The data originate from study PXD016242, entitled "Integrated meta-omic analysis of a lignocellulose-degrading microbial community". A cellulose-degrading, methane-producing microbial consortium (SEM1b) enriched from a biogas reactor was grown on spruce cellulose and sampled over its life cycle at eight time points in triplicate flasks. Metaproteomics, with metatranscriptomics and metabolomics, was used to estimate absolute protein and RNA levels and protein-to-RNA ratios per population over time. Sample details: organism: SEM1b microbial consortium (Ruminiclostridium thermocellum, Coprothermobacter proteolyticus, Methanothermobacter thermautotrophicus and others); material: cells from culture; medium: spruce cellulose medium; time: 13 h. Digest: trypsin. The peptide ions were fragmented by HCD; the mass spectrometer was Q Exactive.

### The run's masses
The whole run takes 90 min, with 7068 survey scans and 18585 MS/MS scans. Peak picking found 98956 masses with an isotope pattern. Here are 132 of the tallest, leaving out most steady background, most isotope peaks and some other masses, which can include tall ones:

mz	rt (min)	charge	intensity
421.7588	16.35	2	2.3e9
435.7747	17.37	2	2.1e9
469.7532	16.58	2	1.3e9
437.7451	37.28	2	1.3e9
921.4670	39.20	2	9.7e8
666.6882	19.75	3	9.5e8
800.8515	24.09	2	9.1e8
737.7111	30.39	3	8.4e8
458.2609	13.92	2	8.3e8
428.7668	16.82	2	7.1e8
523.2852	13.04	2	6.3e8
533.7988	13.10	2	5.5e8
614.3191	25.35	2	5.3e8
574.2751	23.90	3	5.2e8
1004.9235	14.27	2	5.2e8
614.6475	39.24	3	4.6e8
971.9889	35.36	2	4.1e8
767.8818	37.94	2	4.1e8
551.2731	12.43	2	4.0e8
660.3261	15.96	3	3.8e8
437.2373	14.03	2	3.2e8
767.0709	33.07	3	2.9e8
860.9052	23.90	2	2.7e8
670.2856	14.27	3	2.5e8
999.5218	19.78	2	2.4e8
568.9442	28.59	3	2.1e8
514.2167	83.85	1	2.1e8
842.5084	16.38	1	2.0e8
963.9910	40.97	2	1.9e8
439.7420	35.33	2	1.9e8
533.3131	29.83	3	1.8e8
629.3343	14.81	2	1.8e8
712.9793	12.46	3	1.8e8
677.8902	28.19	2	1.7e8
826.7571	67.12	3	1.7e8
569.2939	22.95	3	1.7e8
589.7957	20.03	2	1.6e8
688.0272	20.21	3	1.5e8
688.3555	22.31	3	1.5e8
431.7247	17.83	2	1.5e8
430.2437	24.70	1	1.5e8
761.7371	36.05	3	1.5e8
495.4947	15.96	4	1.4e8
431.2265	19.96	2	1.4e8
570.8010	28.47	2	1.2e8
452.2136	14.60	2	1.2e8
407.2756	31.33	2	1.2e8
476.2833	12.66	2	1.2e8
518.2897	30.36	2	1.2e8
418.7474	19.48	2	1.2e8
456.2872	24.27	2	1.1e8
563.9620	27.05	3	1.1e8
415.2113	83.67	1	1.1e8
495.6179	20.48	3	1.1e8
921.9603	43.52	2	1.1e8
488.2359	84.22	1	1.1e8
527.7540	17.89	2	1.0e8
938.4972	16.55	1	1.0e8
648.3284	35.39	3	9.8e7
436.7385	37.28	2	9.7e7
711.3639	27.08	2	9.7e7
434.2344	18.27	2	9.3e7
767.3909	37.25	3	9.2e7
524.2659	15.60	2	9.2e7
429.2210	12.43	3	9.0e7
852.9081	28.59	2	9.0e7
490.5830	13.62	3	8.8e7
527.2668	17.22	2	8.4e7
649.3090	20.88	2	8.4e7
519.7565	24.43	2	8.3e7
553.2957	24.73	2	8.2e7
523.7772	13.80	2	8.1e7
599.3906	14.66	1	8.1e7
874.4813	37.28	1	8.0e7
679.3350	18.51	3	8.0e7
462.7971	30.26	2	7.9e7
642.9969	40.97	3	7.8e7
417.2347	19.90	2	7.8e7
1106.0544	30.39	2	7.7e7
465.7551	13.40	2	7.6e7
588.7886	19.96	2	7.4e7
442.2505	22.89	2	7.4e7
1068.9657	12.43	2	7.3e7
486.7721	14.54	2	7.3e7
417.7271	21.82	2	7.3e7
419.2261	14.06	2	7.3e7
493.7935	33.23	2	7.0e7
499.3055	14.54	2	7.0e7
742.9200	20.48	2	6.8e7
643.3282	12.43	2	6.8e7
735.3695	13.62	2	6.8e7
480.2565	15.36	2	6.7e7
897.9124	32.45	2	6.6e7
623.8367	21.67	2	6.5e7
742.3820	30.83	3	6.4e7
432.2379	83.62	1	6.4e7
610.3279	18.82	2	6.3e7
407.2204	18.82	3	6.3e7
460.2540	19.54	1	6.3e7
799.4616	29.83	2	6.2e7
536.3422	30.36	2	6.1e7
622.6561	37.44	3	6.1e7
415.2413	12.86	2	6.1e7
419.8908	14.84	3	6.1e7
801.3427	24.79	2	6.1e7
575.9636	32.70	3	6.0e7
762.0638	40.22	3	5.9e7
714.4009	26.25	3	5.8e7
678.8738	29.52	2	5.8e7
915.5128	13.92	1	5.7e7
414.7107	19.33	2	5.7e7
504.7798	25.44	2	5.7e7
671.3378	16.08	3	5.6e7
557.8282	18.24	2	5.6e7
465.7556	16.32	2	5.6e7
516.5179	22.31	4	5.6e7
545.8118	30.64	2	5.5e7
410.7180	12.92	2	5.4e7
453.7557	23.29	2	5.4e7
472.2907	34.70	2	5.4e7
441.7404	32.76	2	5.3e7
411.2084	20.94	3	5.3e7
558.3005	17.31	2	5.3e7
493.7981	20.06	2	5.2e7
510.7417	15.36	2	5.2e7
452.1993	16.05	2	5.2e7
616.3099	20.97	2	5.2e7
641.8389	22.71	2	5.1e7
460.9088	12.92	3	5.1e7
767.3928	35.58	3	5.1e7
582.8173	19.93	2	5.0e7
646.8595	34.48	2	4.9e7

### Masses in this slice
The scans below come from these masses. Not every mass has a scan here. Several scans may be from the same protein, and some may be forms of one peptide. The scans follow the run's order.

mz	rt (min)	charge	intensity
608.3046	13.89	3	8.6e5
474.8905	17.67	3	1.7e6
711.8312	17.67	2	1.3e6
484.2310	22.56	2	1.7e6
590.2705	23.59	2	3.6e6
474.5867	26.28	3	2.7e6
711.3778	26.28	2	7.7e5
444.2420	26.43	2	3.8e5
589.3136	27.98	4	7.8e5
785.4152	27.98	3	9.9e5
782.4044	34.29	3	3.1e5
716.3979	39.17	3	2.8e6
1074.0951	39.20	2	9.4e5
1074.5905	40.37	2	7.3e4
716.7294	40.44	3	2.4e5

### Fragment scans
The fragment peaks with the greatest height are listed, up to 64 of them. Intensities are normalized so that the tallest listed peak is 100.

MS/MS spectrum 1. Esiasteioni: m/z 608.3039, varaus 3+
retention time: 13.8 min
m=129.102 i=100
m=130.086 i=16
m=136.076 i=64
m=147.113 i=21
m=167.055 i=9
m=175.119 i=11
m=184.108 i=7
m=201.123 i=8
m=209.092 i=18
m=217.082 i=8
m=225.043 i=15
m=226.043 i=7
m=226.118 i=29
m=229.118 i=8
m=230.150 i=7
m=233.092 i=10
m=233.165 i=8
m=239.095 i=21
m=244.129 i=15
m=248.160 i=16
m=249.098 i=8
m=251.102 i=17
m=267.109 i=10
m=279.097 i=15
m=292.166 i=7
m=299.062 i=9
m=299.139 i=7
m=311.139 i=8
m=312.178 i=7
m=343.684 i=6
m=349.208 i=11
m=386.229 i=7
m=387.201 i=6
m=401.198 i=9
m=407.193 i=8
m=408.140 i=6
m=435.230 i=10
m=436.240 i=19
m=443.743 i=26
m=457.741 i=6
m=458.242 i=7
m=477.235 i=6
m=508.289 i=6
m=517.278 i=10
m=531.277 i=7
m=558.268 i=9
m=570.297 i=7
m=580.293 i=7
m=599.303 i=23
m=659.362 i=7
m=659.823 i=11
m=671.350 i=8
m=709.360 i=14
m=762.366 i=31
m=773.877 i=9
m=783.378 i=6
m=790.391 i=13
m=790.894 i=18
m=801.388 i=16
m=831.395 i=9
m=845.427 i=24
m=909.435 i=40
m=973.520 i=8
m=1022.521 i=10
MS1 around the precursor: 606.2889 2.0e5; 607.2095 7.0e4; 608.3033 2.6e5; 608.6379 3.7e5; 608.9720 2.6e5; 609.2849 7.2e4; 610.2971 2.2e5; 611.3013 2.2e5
Putative peptide: DKYKEHIFYYSTTK
Confidence: firm, 99%
Explained peaks:
129.10 → y1-H2O
130.09 → y1-NH3
136.08 → Y immonium
147.11 → y1
226.12 → b2-H2O
230.15 → y2-H2O
233.09 → internal-YS-H2O
244.13 → b2
248.16 → y2
249.10 → internal-EH-H2O
251.10 → internal-YS
267.11 → internal-EH
292.17 → internal-KY
311.14 → internal-FY
349.21 → y3
401.20 → b6++
407.19 → b3
436.24 → y4
457.74 → b7++
458.24 → b7++ 13C
508.29 → internal-KEHI
517.28 → b4-H2O
531.28 → b8++
558.27 → internal-YKEH
580.29 → y9++
599.30 → y5
762.37 → y6
783.38 → b6-H2O
790.39 → y12++
790.89 → y12++ 13C
801.39 → b6
845.43 → y13-H2O++
909.44 → y7
1022.52 → y8

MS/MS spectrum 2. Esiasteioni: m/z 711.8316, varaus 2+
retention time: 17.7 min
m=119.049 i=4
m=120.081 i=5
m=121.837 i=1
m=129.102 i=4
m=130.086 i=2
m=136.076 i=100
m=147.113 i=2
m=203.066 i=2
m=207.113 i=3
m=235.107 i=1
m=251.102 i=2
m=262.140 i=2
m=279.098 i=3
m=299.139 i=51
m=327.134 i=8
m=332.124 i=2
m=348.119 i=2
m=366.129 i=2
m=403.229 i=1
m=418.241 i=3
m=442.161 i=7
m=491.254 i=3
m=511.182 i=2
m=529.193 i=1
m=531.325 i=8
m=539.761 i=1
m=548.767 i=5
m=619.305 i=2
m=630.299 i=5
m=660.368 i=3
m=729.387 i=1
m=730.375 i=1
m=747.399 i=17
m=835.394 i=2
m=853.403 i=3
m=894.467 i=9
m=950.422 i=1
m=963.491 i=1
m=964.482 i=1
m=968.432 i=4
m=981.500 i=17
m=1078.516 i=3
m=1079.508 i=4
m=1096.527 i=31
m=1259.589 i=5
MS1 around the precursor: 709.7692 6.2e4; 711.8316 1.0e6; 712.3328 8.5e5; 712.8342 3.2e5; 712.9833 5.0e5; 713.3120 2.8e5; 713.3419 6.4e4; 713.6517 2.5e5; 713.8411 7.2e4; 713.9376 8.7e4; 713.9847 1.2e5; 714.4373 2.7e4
Putative peptide: YYDSFSELRDK
Confidence: firm, 99%
Explained peaks:
120.08 → F immonium
129.10 → y1-H2O
130.09 → y1-NH3
136.08 → Y immonium
147.11 → y1
203.07 → internal-DS
207.11 → internal-SF-CO
235.11 → internal-SF
251.10 → internal-YD-CO
262.14 → y2
279.10 → internal-YD
299.14 → a2
327.13 → b2
348.12 → internal-YDS-H2O
366.13 → internal-YDS
418.24 → y3
442.16 → b3
491.25 → y8++
511.18 → b4-H2O
529.19 → b4
531.33 → y4
539.76 → y9-H2O++
548.77 → y9++
630.30 → y10++
660.37 → y5
729.39 → y6-H2O
730.38 → y6-NH3
747.40 → y6
894.47 → y7
963.49 → y8-H2O
964.48 → y8-NH3
981.50 → y8
1078.52 → y9-H2O
1079.51 → y9-NH3
1096.53 → y9
1259.59 → y10

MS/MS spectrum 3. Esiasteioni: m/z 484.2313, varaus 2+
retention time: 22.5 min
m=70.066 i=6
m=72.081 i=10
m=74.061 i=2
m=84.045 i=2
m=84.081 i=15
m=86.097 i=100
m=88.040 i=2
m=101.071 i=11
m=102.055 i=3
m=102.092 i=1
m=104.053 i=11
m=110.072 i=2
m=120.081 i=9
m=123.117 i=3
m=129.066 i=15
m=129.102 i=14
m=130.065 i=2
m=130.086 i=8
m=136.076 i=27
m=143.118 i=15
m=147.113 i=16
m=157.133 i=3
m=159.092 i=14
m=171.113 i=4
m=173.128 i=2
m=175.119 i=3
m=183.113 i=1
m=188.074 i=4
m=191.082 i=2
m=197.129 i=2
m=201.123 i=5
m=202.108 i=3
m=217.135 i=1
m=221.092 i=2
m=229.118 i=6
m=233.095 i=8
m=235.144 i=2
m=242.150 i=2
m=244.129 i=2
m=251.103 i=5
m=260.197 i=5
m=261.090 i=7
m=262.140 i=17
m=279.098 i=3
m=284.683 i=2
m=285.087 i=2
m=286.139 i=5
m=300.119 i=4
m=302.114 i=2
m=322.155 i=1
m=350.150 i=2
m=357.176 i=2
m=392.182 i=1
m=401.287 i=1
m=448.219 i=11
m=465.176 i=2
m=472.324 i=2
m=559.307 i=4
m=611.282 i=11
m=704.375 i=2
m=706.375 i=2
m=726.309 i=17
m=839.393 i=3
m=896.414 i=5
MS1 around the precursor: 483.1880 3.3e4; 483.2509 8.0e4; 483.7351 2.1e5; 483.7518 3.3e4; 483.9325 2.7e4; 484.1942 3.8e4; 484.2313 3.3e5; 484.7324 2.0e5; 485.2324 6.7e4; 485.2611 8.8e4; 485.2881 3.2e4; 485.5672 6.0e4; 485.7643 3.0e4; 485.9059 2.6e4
Putative peptide: AGLDYWDK
Confidence: firm, 99%
Explained peaks:
84.08 → K-NH3 immonium
86.10 → L/I immonium
88.04 → D immonium
101.07 → a2
129.07 → b2
129.10 → y1-H2O
130.09 → y1-NH3
136.08 → Y immonium
143.12 → internal-GL-CO
147.11 → y1
159.09 → W immonium
171.11 → internal-GL
201.12 → internal-LD-CO
229.12 → internal-LD
242.15 → b3
244.13 → y2-H2O
251.10 → internal-DY-CO
262.14 → y2
279.10 → internal-DY
286.14 → internal-GLD
302.11 → internal-WD
322.16 → internal-YW-CO
350.15 → internal-YW
357.18 → b4
392.18 → internal-LDY
448.22 → y3
465.18 → internal-DYW
611.28 → y4
726.31 → y5
839.39 → y6
896.41 → y7

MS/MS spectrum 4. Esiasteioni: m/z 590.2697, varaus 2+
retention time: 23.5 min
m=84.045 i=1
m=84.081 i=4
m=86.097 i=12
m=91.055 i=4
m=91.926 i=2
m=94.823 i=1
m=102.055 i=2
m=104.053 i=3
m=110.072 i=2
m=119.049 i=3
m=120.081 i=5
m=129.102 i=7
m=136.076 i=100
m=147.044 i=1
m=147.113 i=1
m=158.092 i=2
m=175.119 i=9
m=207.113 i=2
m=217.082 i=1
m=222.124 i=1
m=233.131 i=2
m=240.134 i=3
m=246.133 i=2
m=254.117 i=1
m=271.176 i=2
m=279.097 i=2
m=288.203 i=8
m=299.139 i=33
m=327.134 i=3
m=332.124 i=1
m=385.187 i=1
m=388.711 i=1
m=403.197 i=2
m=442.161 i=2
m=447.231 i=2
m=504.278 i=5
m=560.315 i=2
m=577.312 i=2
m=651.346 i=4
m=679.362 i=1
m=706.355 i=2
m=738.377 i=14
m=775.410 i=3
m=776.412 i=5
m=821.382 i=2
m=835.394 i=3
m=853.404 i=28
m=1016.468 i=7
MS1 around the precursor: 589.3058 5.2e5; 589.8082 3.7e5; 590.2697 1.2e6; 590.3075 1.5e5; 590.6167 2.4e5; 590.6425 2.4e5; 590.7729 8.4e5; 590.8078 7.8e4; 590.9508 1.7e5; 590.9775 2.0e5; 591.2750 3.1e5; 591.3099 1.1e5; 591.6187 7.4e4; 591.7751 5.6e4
Against scan 2, the neutral mass is about 243.12 Da lighter. Recurring here: that scan's b2 and b3. Moved by the same mass: that scan's y3 to 175.12 (y1 here), y4 to 288.20 (y2 here), y6 to 504.28 (y4 here), y7 to 651.35 (y5 here), y8 to 738.38 (y6 here).
Putative peptide: YYDSFSELR
Confidence: firm, 99%
Explained peaks:
84.05 → E-H2O immonium
86.10 → L/I immonium
102.06 → E immonium
120.08 → F immonium
136.08 → Y immonium
158.09 → y1-NH3
175.12 → y1
217.08 → internal-SE
271.18 → y2-NH3
279.10 → internal-YD
288.20 → y2
299.14 → a2
327.13 → b2
442.16 → b3
504.28 → y4
651.35 → y5
738.38 → y6
835.39 → y7-H2O
853.40 → y7
1016.47 → y8

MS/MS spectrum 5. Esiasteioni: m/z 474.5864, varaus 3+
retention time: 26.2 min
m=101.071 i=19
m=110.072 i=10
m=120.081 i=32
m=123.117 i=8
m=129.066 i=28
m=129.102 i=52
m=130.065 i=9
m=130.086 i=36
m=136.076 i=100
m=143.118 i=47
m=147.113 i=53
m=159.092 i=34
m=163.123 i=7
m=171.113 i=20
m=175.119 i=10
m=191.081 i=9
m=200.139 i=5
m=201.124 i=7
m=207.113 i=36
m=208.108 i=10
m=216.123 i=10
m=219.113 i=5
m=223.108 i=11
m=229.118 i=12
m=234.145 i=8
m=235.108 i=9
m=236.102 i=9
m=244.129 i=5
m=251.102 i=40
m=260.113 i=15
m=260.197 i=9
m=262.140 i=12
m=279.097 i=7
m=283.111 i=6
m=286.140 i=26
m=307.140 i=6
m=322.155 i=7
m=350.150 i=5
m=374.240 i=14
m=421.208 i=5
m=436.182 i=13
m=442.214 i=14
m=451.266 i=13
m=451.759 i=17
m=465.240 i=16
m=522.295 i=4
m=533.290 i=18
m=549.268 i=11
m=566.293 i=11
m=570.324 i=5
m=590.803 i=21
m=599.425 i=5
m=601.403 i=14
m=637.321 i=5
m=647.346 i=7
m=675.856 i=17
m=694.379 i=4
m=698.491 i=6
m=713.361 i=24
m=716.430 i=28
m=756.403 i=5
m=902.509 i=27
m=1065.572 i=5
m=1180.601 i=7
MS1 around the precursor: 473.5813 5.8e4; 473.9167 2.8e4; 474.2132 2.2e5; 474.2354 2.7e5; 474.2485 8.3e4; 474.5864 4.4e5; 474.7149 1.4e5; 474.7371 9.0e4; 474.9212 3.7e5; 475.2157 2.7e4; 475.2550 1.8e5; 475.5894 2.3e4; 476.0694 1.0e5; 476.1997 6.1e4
Against scan 3, this peptide measures about 454.29 Da heavier. The peaks in common include scan 3's b2 and y1. Moved by the same mass: scan 3's y2 to 716.43 (y6 here), y3 to 902.51 (y7 here), y4 to 1065.57 (y8 here), y5 to 1180.60 (y9 here).
Putative peptide: AGLDYWDKVNIK
Confidence: firm, 99%
Explained peaks:
101.07 → a2
129.07 → b2
129.10 → y1-H2O
130.09 → y1-NH3
136.08 → Y immonium
143.12 → internal-GL-CO
147.11 → y1
159.09 → W immonium
171.11 → internal-GL
201.12 → internal-LD-CO
229.12 → internal-LD
244.13 → internal-DK
251.10 → internal-DY-CO
260.20 → y2
279.10 → internal-DY
286.14 → internal-GLD
322.16 → internal-YW-CO
350.15 → internal-YW
374.24 → y3
451.76 → y7++
533.29 → y8++
590.80 → y9++
601.40 → y5
647.35 → y10++
675.86 → y11++
716.43 → y6
902.51 → y7
1065.57 → y8
1180.60 → y9

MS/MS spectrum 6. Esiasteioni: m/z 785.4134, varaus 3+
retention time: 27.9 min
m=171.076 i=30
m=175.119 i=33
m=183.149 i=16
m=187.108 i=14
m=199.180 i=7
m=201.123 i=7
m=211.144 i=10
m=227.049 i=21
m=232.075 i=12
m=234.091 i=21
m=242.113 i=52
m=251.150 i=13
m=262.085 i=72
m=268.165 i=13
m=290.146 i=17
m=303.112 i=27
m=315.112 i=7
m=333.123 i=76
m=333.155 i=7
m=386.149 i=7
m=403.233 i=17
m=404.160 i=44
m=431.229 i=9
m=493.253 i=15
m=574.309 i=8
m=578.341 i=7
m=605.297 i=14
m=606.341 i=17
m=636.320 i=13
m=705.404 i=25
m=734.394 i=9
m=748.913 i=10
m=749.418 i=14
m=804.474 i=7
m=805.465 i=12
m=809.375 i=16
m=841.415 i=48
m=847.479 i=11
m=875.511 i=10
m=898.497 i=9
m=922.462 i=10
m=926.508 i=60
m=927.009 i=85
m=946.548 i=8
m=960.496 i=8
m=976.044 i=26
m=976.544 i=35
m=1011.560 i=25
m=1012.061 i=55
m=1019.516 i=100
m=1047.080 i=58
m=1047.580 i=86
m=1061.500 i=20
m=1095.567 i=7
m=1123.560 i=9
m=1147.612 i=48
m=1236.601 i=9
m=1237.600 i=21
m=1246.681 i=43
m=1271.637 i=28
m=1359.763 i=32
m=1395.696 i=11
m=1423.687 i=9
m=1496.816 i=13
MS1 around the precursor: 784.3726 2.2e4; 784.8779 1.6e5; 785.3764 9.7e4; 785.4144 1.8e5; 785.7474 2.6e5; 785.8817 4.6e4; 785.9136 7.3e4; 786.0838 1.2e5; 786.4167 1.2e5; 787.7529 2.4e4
Putative peptide: TC[+57.0215]AAVGANLHLVKPLGFSVEDR
Confidence: firm, 99%
Explained peaks:
175.12 → y1
183.15 → internal-PL-CO
187.11 → internal-SV
211.14 → internal-PL
232.08 → internal-C[+57.0215]A
234.09 → a2
251.15 → internal-LH
262.09 → b2
268.17 → internal-PLG
290.15 → y2
303.11 → internal-C[+57.0215]AA
315.11 → b3-H2O
333.12 → b3
386.15 → b4-H2O
404.16 → b4
574.31 → y10++
748.91 → y13++
749.42 → y13++ 13C
809.38 → y7
922.46 → y8
926.51 → y17++
927.01 → y17++ 13C
976.04 → y18++
976.54 → y18++ 13C
1011.56 → y19++
1012.06 → y19++ 13C
1019.52 → y9
1047.08 → y20++
1047.58 → y20++ 13C
1147.61 → y10
1246.68 → y11
1359.76 → y12
1496.82 → y13

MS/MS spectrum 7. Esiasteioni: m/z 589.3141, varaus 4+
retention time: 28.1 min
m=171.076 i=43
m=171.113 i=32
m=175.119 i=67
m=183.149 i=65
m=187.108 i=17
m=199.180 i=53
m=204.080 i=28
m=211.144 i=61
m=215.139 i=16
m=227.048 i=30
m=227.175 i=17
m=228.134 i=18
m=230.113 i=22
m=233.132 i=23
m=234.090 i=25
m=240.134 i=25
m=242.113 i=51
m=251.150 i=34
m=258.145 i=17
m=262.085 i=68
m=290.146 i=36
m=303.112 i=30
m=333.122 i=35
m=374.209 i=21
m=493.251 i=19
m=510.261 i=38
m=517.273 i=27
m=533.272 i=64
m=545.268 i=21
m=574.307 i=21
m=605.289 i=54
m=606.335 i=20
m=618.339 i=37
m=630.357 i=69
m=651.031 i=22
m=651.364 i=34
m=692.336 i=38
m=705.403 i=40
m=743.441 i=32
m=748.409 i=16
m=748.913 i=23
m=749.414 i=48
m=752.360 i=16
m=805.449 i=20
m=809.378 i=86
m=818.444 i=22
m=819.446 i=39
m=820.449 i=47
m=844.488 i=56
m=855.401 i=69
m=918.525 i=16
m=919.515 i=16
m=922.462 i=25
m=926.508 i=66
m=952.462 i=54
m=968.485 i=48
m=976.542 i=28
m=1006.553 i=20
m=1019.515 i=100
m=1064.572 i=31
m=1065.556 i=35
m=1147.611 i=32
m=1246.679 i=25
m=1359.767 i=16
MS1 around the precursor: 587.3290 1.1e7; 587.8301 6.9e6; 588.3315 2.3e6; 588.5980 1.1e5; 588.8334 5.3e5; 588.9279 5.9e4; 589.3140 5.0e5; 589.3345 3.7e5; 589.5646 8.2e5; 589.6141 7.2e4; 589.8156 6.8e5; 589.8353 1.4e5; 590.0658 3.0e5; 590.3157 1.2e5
The same neutral mass as scan 6, at another charge and at about the same time. The peaks in common include scan 6's y8, y9, y10, y10++, y11, y12, y13++ and y17++.
Putative peptide: TC[+57.0215]AAVGANLHLVKPLGFSVEDR
Confidence: firm, 99%
Explained peaks:
175.12 → y1
228.13 → internal-AVG
234.09 → a2
262.09 → b2
290.15 → y2
303.11 → internal-C[+57.0215]AA
333.12 → b3
510.26 → y9++
574.31 → y10++
605.29 → y5
651.03 → y18+++
651.36 → y18+++ 13C
748.91 → y13++
752.36 → y6
805.45 → y14++
809.38 → y7
922.46 → y8
926.51 → y17++
1019.52 → y9
1147.61 → y10
1246.68 → y11
1359.77 → y12

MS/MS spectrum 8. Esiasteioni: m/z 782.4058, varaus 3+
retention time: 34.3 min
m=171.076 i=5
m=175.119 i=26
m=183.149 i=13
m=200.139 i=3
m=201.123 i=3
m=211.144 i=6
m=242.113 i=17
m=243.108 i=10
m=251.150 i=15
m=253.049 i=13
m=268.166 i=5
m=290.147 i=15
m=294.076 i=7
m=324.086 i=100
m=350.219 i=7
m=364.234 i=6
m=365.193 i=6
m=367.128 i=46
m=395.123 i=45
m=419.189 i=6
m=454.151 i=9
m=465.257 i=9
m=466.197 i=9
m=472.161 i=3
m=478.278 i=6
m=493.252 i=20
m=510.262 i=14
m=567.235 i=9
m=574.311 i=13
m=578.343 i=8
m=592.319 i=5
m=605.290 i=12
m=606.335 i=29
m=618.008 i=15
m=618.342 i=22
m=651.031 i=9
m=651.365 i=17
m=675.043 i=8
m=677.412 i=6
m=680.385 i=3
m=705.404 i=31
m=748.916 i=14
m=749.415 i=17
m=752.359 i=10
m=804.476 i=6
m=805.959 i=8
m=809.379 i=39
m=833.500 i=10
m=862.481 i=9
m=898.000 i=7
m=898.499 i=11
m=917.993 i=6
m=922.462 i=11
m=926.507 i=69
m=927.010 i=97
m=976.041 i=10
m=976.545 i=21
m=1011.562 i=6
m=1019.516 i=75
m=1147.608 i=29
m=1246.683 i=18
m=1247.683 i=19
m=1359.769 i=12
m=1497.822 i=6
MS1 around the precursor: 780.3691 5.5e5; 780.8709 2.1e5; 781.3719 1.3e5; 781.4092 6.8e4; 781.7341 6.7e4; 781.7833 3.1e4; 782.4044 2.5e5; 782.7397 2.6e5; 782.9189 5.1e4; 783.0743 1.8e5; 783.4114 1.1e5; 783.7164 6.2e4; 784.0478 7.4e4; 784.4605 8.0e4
Relative to scan 6, this peptide measures about 9.02 Da lighter. Shared peaks include scan 6's y10, y10++, y11, y12, y13++, y17++, y18++ and y19++.
Putative peptide: TC[+47.9847]AAVGANLHLVKPLGFSVEDR
Confidence: good, 90%
Explained peaks:
175.12 → y1
183.15 → internal-PL-CO
211.14 → internal-PL
243.11 → internal-GAN
251.15 → internal-LH
253.05 → b2
268.17 → internal-PLG
290.15 → y2
294.08 → internal-C[+47.9847]AA
324.09 → b3
350.22 → internal-HLV
364.23 → internal-LHL
365.19 → internal-NLH
367.13 → a4
395.12 → b4
419.19 → y3
478.28 → internal-NLHL
510.26 → y9++
574.31 → y10++
605.29 → y5
680.39 → y12++
748.92 → y13++
749.42 → y13++ 13C
752.36 → y6
809.38 → y7
862.48 → y15++
898.00 → y16++
898.50 → y16++ 13C
917.99 → y17-NH3++
922.46 → y8
926.51 → y17++
927.01 → y17++ 13C
976.04 → y18++
976.55 → y18++ 13C
1011.56 → y19++
1019.52 → y9
1147.61 → y10
1246.68 → y11
1247.68 → y11 13C
1359.77 → y12

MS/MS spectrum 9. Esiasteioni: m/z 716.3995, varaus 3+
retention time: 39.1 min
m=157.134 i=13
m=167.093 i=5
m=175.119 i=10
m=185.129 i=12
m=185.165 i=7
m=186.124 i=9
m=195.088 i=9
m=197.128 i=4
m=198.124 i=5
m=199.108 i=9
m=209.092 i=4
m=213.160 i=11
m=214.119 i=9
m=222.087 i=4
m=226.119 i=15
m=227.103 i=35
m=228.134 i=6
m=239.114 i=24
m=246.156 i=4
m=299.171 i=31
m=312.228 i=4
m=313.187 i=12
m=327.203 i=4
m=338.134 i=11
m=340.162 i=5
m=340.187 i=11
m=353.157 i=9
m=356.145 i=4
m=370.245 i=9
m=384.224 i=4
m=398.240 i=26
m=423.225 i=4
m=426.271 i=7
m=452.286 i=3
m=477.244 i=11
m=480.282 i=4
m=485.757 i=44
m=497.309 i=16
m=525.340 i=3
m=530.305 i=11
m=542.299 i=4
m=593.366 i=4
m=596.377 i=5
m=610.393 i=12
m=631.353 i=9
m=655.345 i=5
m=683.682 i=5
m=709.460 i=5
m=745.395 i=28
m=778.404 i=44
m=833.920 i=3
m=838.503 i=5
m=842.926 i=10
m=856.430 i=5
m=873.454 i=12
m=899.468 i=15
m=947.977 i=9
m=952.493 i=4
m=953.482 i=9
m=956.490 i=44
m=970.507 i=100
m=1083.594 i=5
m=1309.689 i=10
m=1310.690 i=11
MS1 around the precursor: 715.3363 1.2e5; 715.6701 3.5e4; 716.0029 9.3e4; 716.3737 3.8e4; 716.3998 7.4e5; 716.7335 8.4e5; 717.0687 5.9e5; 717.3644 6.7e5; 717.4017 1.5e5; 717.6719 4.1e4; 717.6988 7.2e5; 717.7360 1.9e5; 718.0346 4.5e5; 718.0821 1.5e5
Putative peptide: AINVVLVEPEIPQNTGNIAR
Confidence: firm, 99%
Explained peaks:
157.13 → a2
175.12 → y1
185.13 → b2
185.17 → internal-VL-CO
186.12 → internal-NV-CO
198.12 → internal-PQ-CO
199.11 → internal-EP-CO
209.09 → internal-EP-H2O
213.16 → internal-VL
214.12 → internal-NV
226.12 → internal-PQ
227.10 → internal-EP
228.13 → internal-IN
246.16 → y2
299.17 → b3
312.23 → internal-VVL
313.19 → internal-NVV
327.20 → internal-INV
338.13 → internal-EPE-H2O
340.16 → internal-PQN
340.19 → internal-PEI
356.15 → internal-EPE
370.25 → a4
398.24 → b4
426.27 → internal-INVV
477.24 → y9-NH3++
480.28 → b5-NH3
485.76 → y9++
497.31 → b5
530.31 → y5
542.30 → y10++
593.37 → b6-NH3
610.39 → b6
631.35 → y6
655.35 → y12++
709.46 → b7
745.40 → y7
838.50 → b8
856.43 → y8-NH3
873.45 → y8
952.49 → y9-H2O
953.48 → y9-NH3
970.51 → y9
1083.59 → y10
1309.69 → y12
1310.69 → y12 13C

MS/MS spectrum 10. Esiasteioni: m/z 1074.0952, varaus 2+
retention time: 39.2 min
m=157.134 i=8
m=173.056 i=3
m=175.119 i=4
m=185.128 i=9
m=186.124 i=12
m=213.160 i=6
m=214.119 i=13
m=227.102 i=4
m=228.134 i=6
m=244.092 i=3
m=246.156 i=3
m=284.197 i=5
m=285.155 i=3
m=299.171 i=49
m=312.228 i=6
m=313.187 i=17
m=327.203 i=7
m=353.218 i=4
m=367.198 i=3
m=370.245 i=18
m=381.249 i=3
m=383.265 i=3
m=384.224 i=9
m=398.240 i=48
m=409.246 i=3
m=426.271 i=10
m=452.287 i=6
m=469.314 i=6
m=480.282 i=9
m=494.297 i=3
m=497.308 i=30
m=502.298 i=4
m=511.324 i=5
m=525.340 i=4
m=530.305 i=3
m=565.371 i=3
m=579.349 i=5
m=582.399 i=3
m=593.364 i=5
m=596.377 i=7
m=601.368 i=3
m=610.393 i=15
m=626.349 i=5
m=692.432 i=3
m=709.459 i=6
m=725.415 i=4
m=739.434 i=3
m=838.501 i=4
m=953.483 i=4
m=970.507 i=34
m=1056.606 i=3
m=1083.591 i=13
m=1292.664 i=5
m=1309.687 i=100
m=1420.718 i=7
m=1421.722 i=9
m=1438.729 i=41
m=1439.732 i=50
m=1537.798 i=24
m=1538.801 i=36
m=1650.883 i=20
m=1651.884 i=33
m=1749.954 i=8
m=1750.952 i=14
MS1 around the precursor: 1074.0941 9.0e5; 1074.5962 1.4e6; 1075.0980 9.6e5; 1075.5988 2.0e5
The same neutral mass as scan 9, at another charge and at about the same time. Shared peaks include that scan's b7, b8, y1, y2, y5, y9, y10 and y12.
Putative peptide: AINVVLVEPEIPQNTGNIAR
Confidence: firm, 99%
Explained peaks:
157.13 → a2
175.12 → y1
185.13 → b2
186.12 → internal-NV-CO
213.16 → internal-VL
214.12 → internal-NV
227.10 → internal-EP
228.13 → internal-IN
246.16 → y2
285.16 → internal-GNI
299.17 → b3
312.23 → internal-VVL
313.19 → internal-NVV
327.20 → internal-INV
370.25 → a4
398.24 → b4
426.27 → internal-INVV
469.31 → a5
480.28 → b5-NH3
497.31 → b5
530.31 → y5
582.40 → a6
593.36 → b6-NH3
610.39 → b6
692.43 → b7-NH3
709.46 → b7
838.50 → b8
953.48 → y9-NH3
970.51 → y9
1083.59 → y10
1292.66 → y12-NH3
1309.69 → y12
1420.72 → y13-H2O
1421.72 → y13-H2O 13C
1438.73 → y13
1439.73 → y13 13C
1537.80 → y14
1538.80 → y14 13C
1650.88 → y15
1651.88 → y15 13C
1749.95 → y16
1750.95 → y16 13C

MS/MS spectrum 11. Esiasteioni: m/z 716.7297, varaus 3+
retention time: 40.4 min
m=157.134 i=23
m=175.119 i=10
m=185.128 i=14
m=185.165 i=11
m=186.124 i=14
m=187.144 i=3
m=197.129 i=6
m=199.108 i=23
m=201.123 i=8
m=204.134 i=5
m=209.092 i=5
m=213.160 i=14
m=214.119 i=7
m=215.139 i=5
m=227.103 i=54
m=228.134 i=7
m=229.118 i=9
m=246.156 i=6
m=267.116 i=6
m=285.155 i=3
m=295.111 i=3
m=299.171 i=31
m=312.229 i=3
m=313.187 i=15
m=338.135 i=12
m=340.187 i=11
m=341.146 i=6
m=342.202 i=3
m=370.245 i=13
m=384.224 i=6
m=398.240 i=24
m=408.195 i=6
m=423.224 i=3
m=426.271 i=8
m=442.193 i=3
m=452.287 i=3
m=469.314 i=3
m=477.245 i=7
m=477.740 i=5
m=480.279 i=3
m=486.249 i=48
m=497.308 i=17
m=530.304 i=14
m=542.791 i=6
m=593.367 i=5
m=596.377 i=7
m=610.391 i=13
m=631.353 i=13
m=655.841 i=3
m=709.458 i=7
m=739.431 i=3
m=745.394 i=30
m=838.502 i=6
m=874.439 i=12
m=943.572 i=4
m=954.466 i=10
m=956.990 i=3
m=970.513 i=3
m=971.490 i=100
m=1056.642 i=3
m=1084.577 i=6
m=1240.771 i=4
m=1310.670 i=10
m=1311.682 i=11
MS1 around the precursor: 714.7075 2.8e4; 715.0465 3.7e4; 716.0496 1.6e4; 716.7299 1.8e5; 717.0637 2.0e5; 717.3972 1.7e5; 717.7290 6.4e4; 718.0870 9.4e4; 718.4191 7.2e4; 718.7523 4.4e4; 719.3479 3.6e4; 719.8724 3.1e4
Compared with scan 9, this peptide measures about 0.99 Da heavier. Shared peaks include scan 9's b6, b7, b8, y1, y2, y5, y6 and y7. Moved by the same mass, divided by the ion's charge: scan 9's y8 to 874.44, y9 to 971.49, y9++ to 486.25, y10 to 1084.58, y10++ to 542.79.
Putative peptide: AINVVLVEPEIPQ[+0.9840]NTGNIAR
Confidence: firm, 98%
Explained peaks:
157.13 → a2
175.12 → y1
185.13 → b2
185.17 → internal-VL-CO
186.12 → internal-NV-CO
199.11 → internal-EP-CO
201.12 → internal-VE-CO
209.09 → internal-EP-H2O
213.16 → internal-VL
214.12 → internal-NV
227.10 → internal-EP
228.13 → internal-IN
229.12 → internal-VE
246.16 → y2
285.16 → internal-GNI
299.17 → b3
312.23 → internal-VVL
313.19 → internal-NVV
340.19 → internal-PEI
341.15 → internal-PQ[+0.9840]N
342.20 → internal-LVE
370.25 → a4
398.24 → b4
426.27 → internal-INVV
442.19 → internal-PQ[+0.9840]NT
469.31 → a5
477.25 → y9-H2O++
477.74 → y9-NH3++
480.28 → b5-NH3
486.25 → y9++
497.31 → b5
530.30 → y5
542.79 → y10++
593.37 → b6-NH3
610.39 → b6
631.35 → y6
655.84 → y12++
709.46 → b7
745.39 → y7
838.50 → b8
874.44 → y8
954.47 → y9-NH3
971.49 → y9
1084.58 → y10
1310.67 → y12
1311.68 → y12 13C

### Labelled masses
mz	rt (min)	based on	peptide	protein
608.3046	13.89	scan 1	DKYKEHIFYYSTTK	Putative tRNA (cytidine(34)-2'-O)-methyltransferase (A3DBN9)
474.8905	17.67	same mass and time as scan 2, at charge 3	YYDSFSELRDK	Putative tRNA (cytidine(34)-2'-O)-methyltransferase (A3DBN9)
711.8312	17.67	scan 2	YYDSFSELRDK	Putative tRNA (cytidine(34)-2'-O)-methyltransferase (A3DBN9)
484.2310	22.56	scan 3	AGLDYWDK	Putative tRNA (cytidine(34)-2'-O)-methyltransferase (A3DBN9)
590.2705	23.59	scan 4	YYDSFSELR	Putative tRNA (cytidine(34)-2'-O)-methyltransferase (A3DBN9)
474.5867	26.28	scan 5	AGLDYWDKVNIK	Putative tRNA (cytidine(34)-2'-O)-methyltransferase (A3DBN9)
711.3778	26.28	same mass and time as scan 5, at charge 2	AGLDYWDKVNIK	Putative tRNA (cytidine(34)-2'-O)-methyltransferase (A3DBN9)
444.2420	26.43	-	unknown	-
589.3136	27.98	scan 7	TC[+57.0215]AAVGANLHLVKPLGFSVEDR	Putative tRNA (cytidine(34)-2'-O)-methyltransferase (A3DBN9)
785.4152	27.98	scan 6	TC[+57.0215]AAVGANLHLVKPLGFSVEDR	Putative tRNA (cytidine(34)-2'-O)-methyltransferase (A3DBN9)
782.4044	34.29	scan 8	TC[+47.9847]AAVGANLHLVKPLGFSVEDR	Putative tRNA (cytidine(34)-2'-O)-methyltransferase (A3DBN9)
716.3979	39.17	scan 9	AINVVLVEPEIPQNTGNIAR	Putative tRNA (cytidine(34)-2'-O)-methyltransferase (A3DBN9)
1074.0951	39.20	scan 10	AINVVLVEPEIPQNTGNIAR	Putative tRNA (cytidine(34)-2'-O)-methyltransferase (A3DBN9)
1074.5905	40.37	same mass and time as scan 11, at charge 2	AINVVLVEPEIPQ[+0.9840]NTGNIAR	Putative tRNA (cytidine(34)-2'-O)-methyltransferase (A3DBN9)
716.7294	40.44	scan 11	AINVVLVEPEIPQ[+0.9840]NTGNIAR	Putative tRNA (cytidine(34)-2'-O)-methyltransferase (A3DBN9)

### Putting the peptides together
- Scans 1, 2, 3, 4, 5, 6, 7, 8, 9, 10 and 11: 7 peptides of Putative tRNA (cytidine(34)-2'-O)-methyltransferase (Cthe_0127, A3DBN9, Acetivibrio thermocellus). These scans cover residues 2-43 and 48-82 of its 164 residues.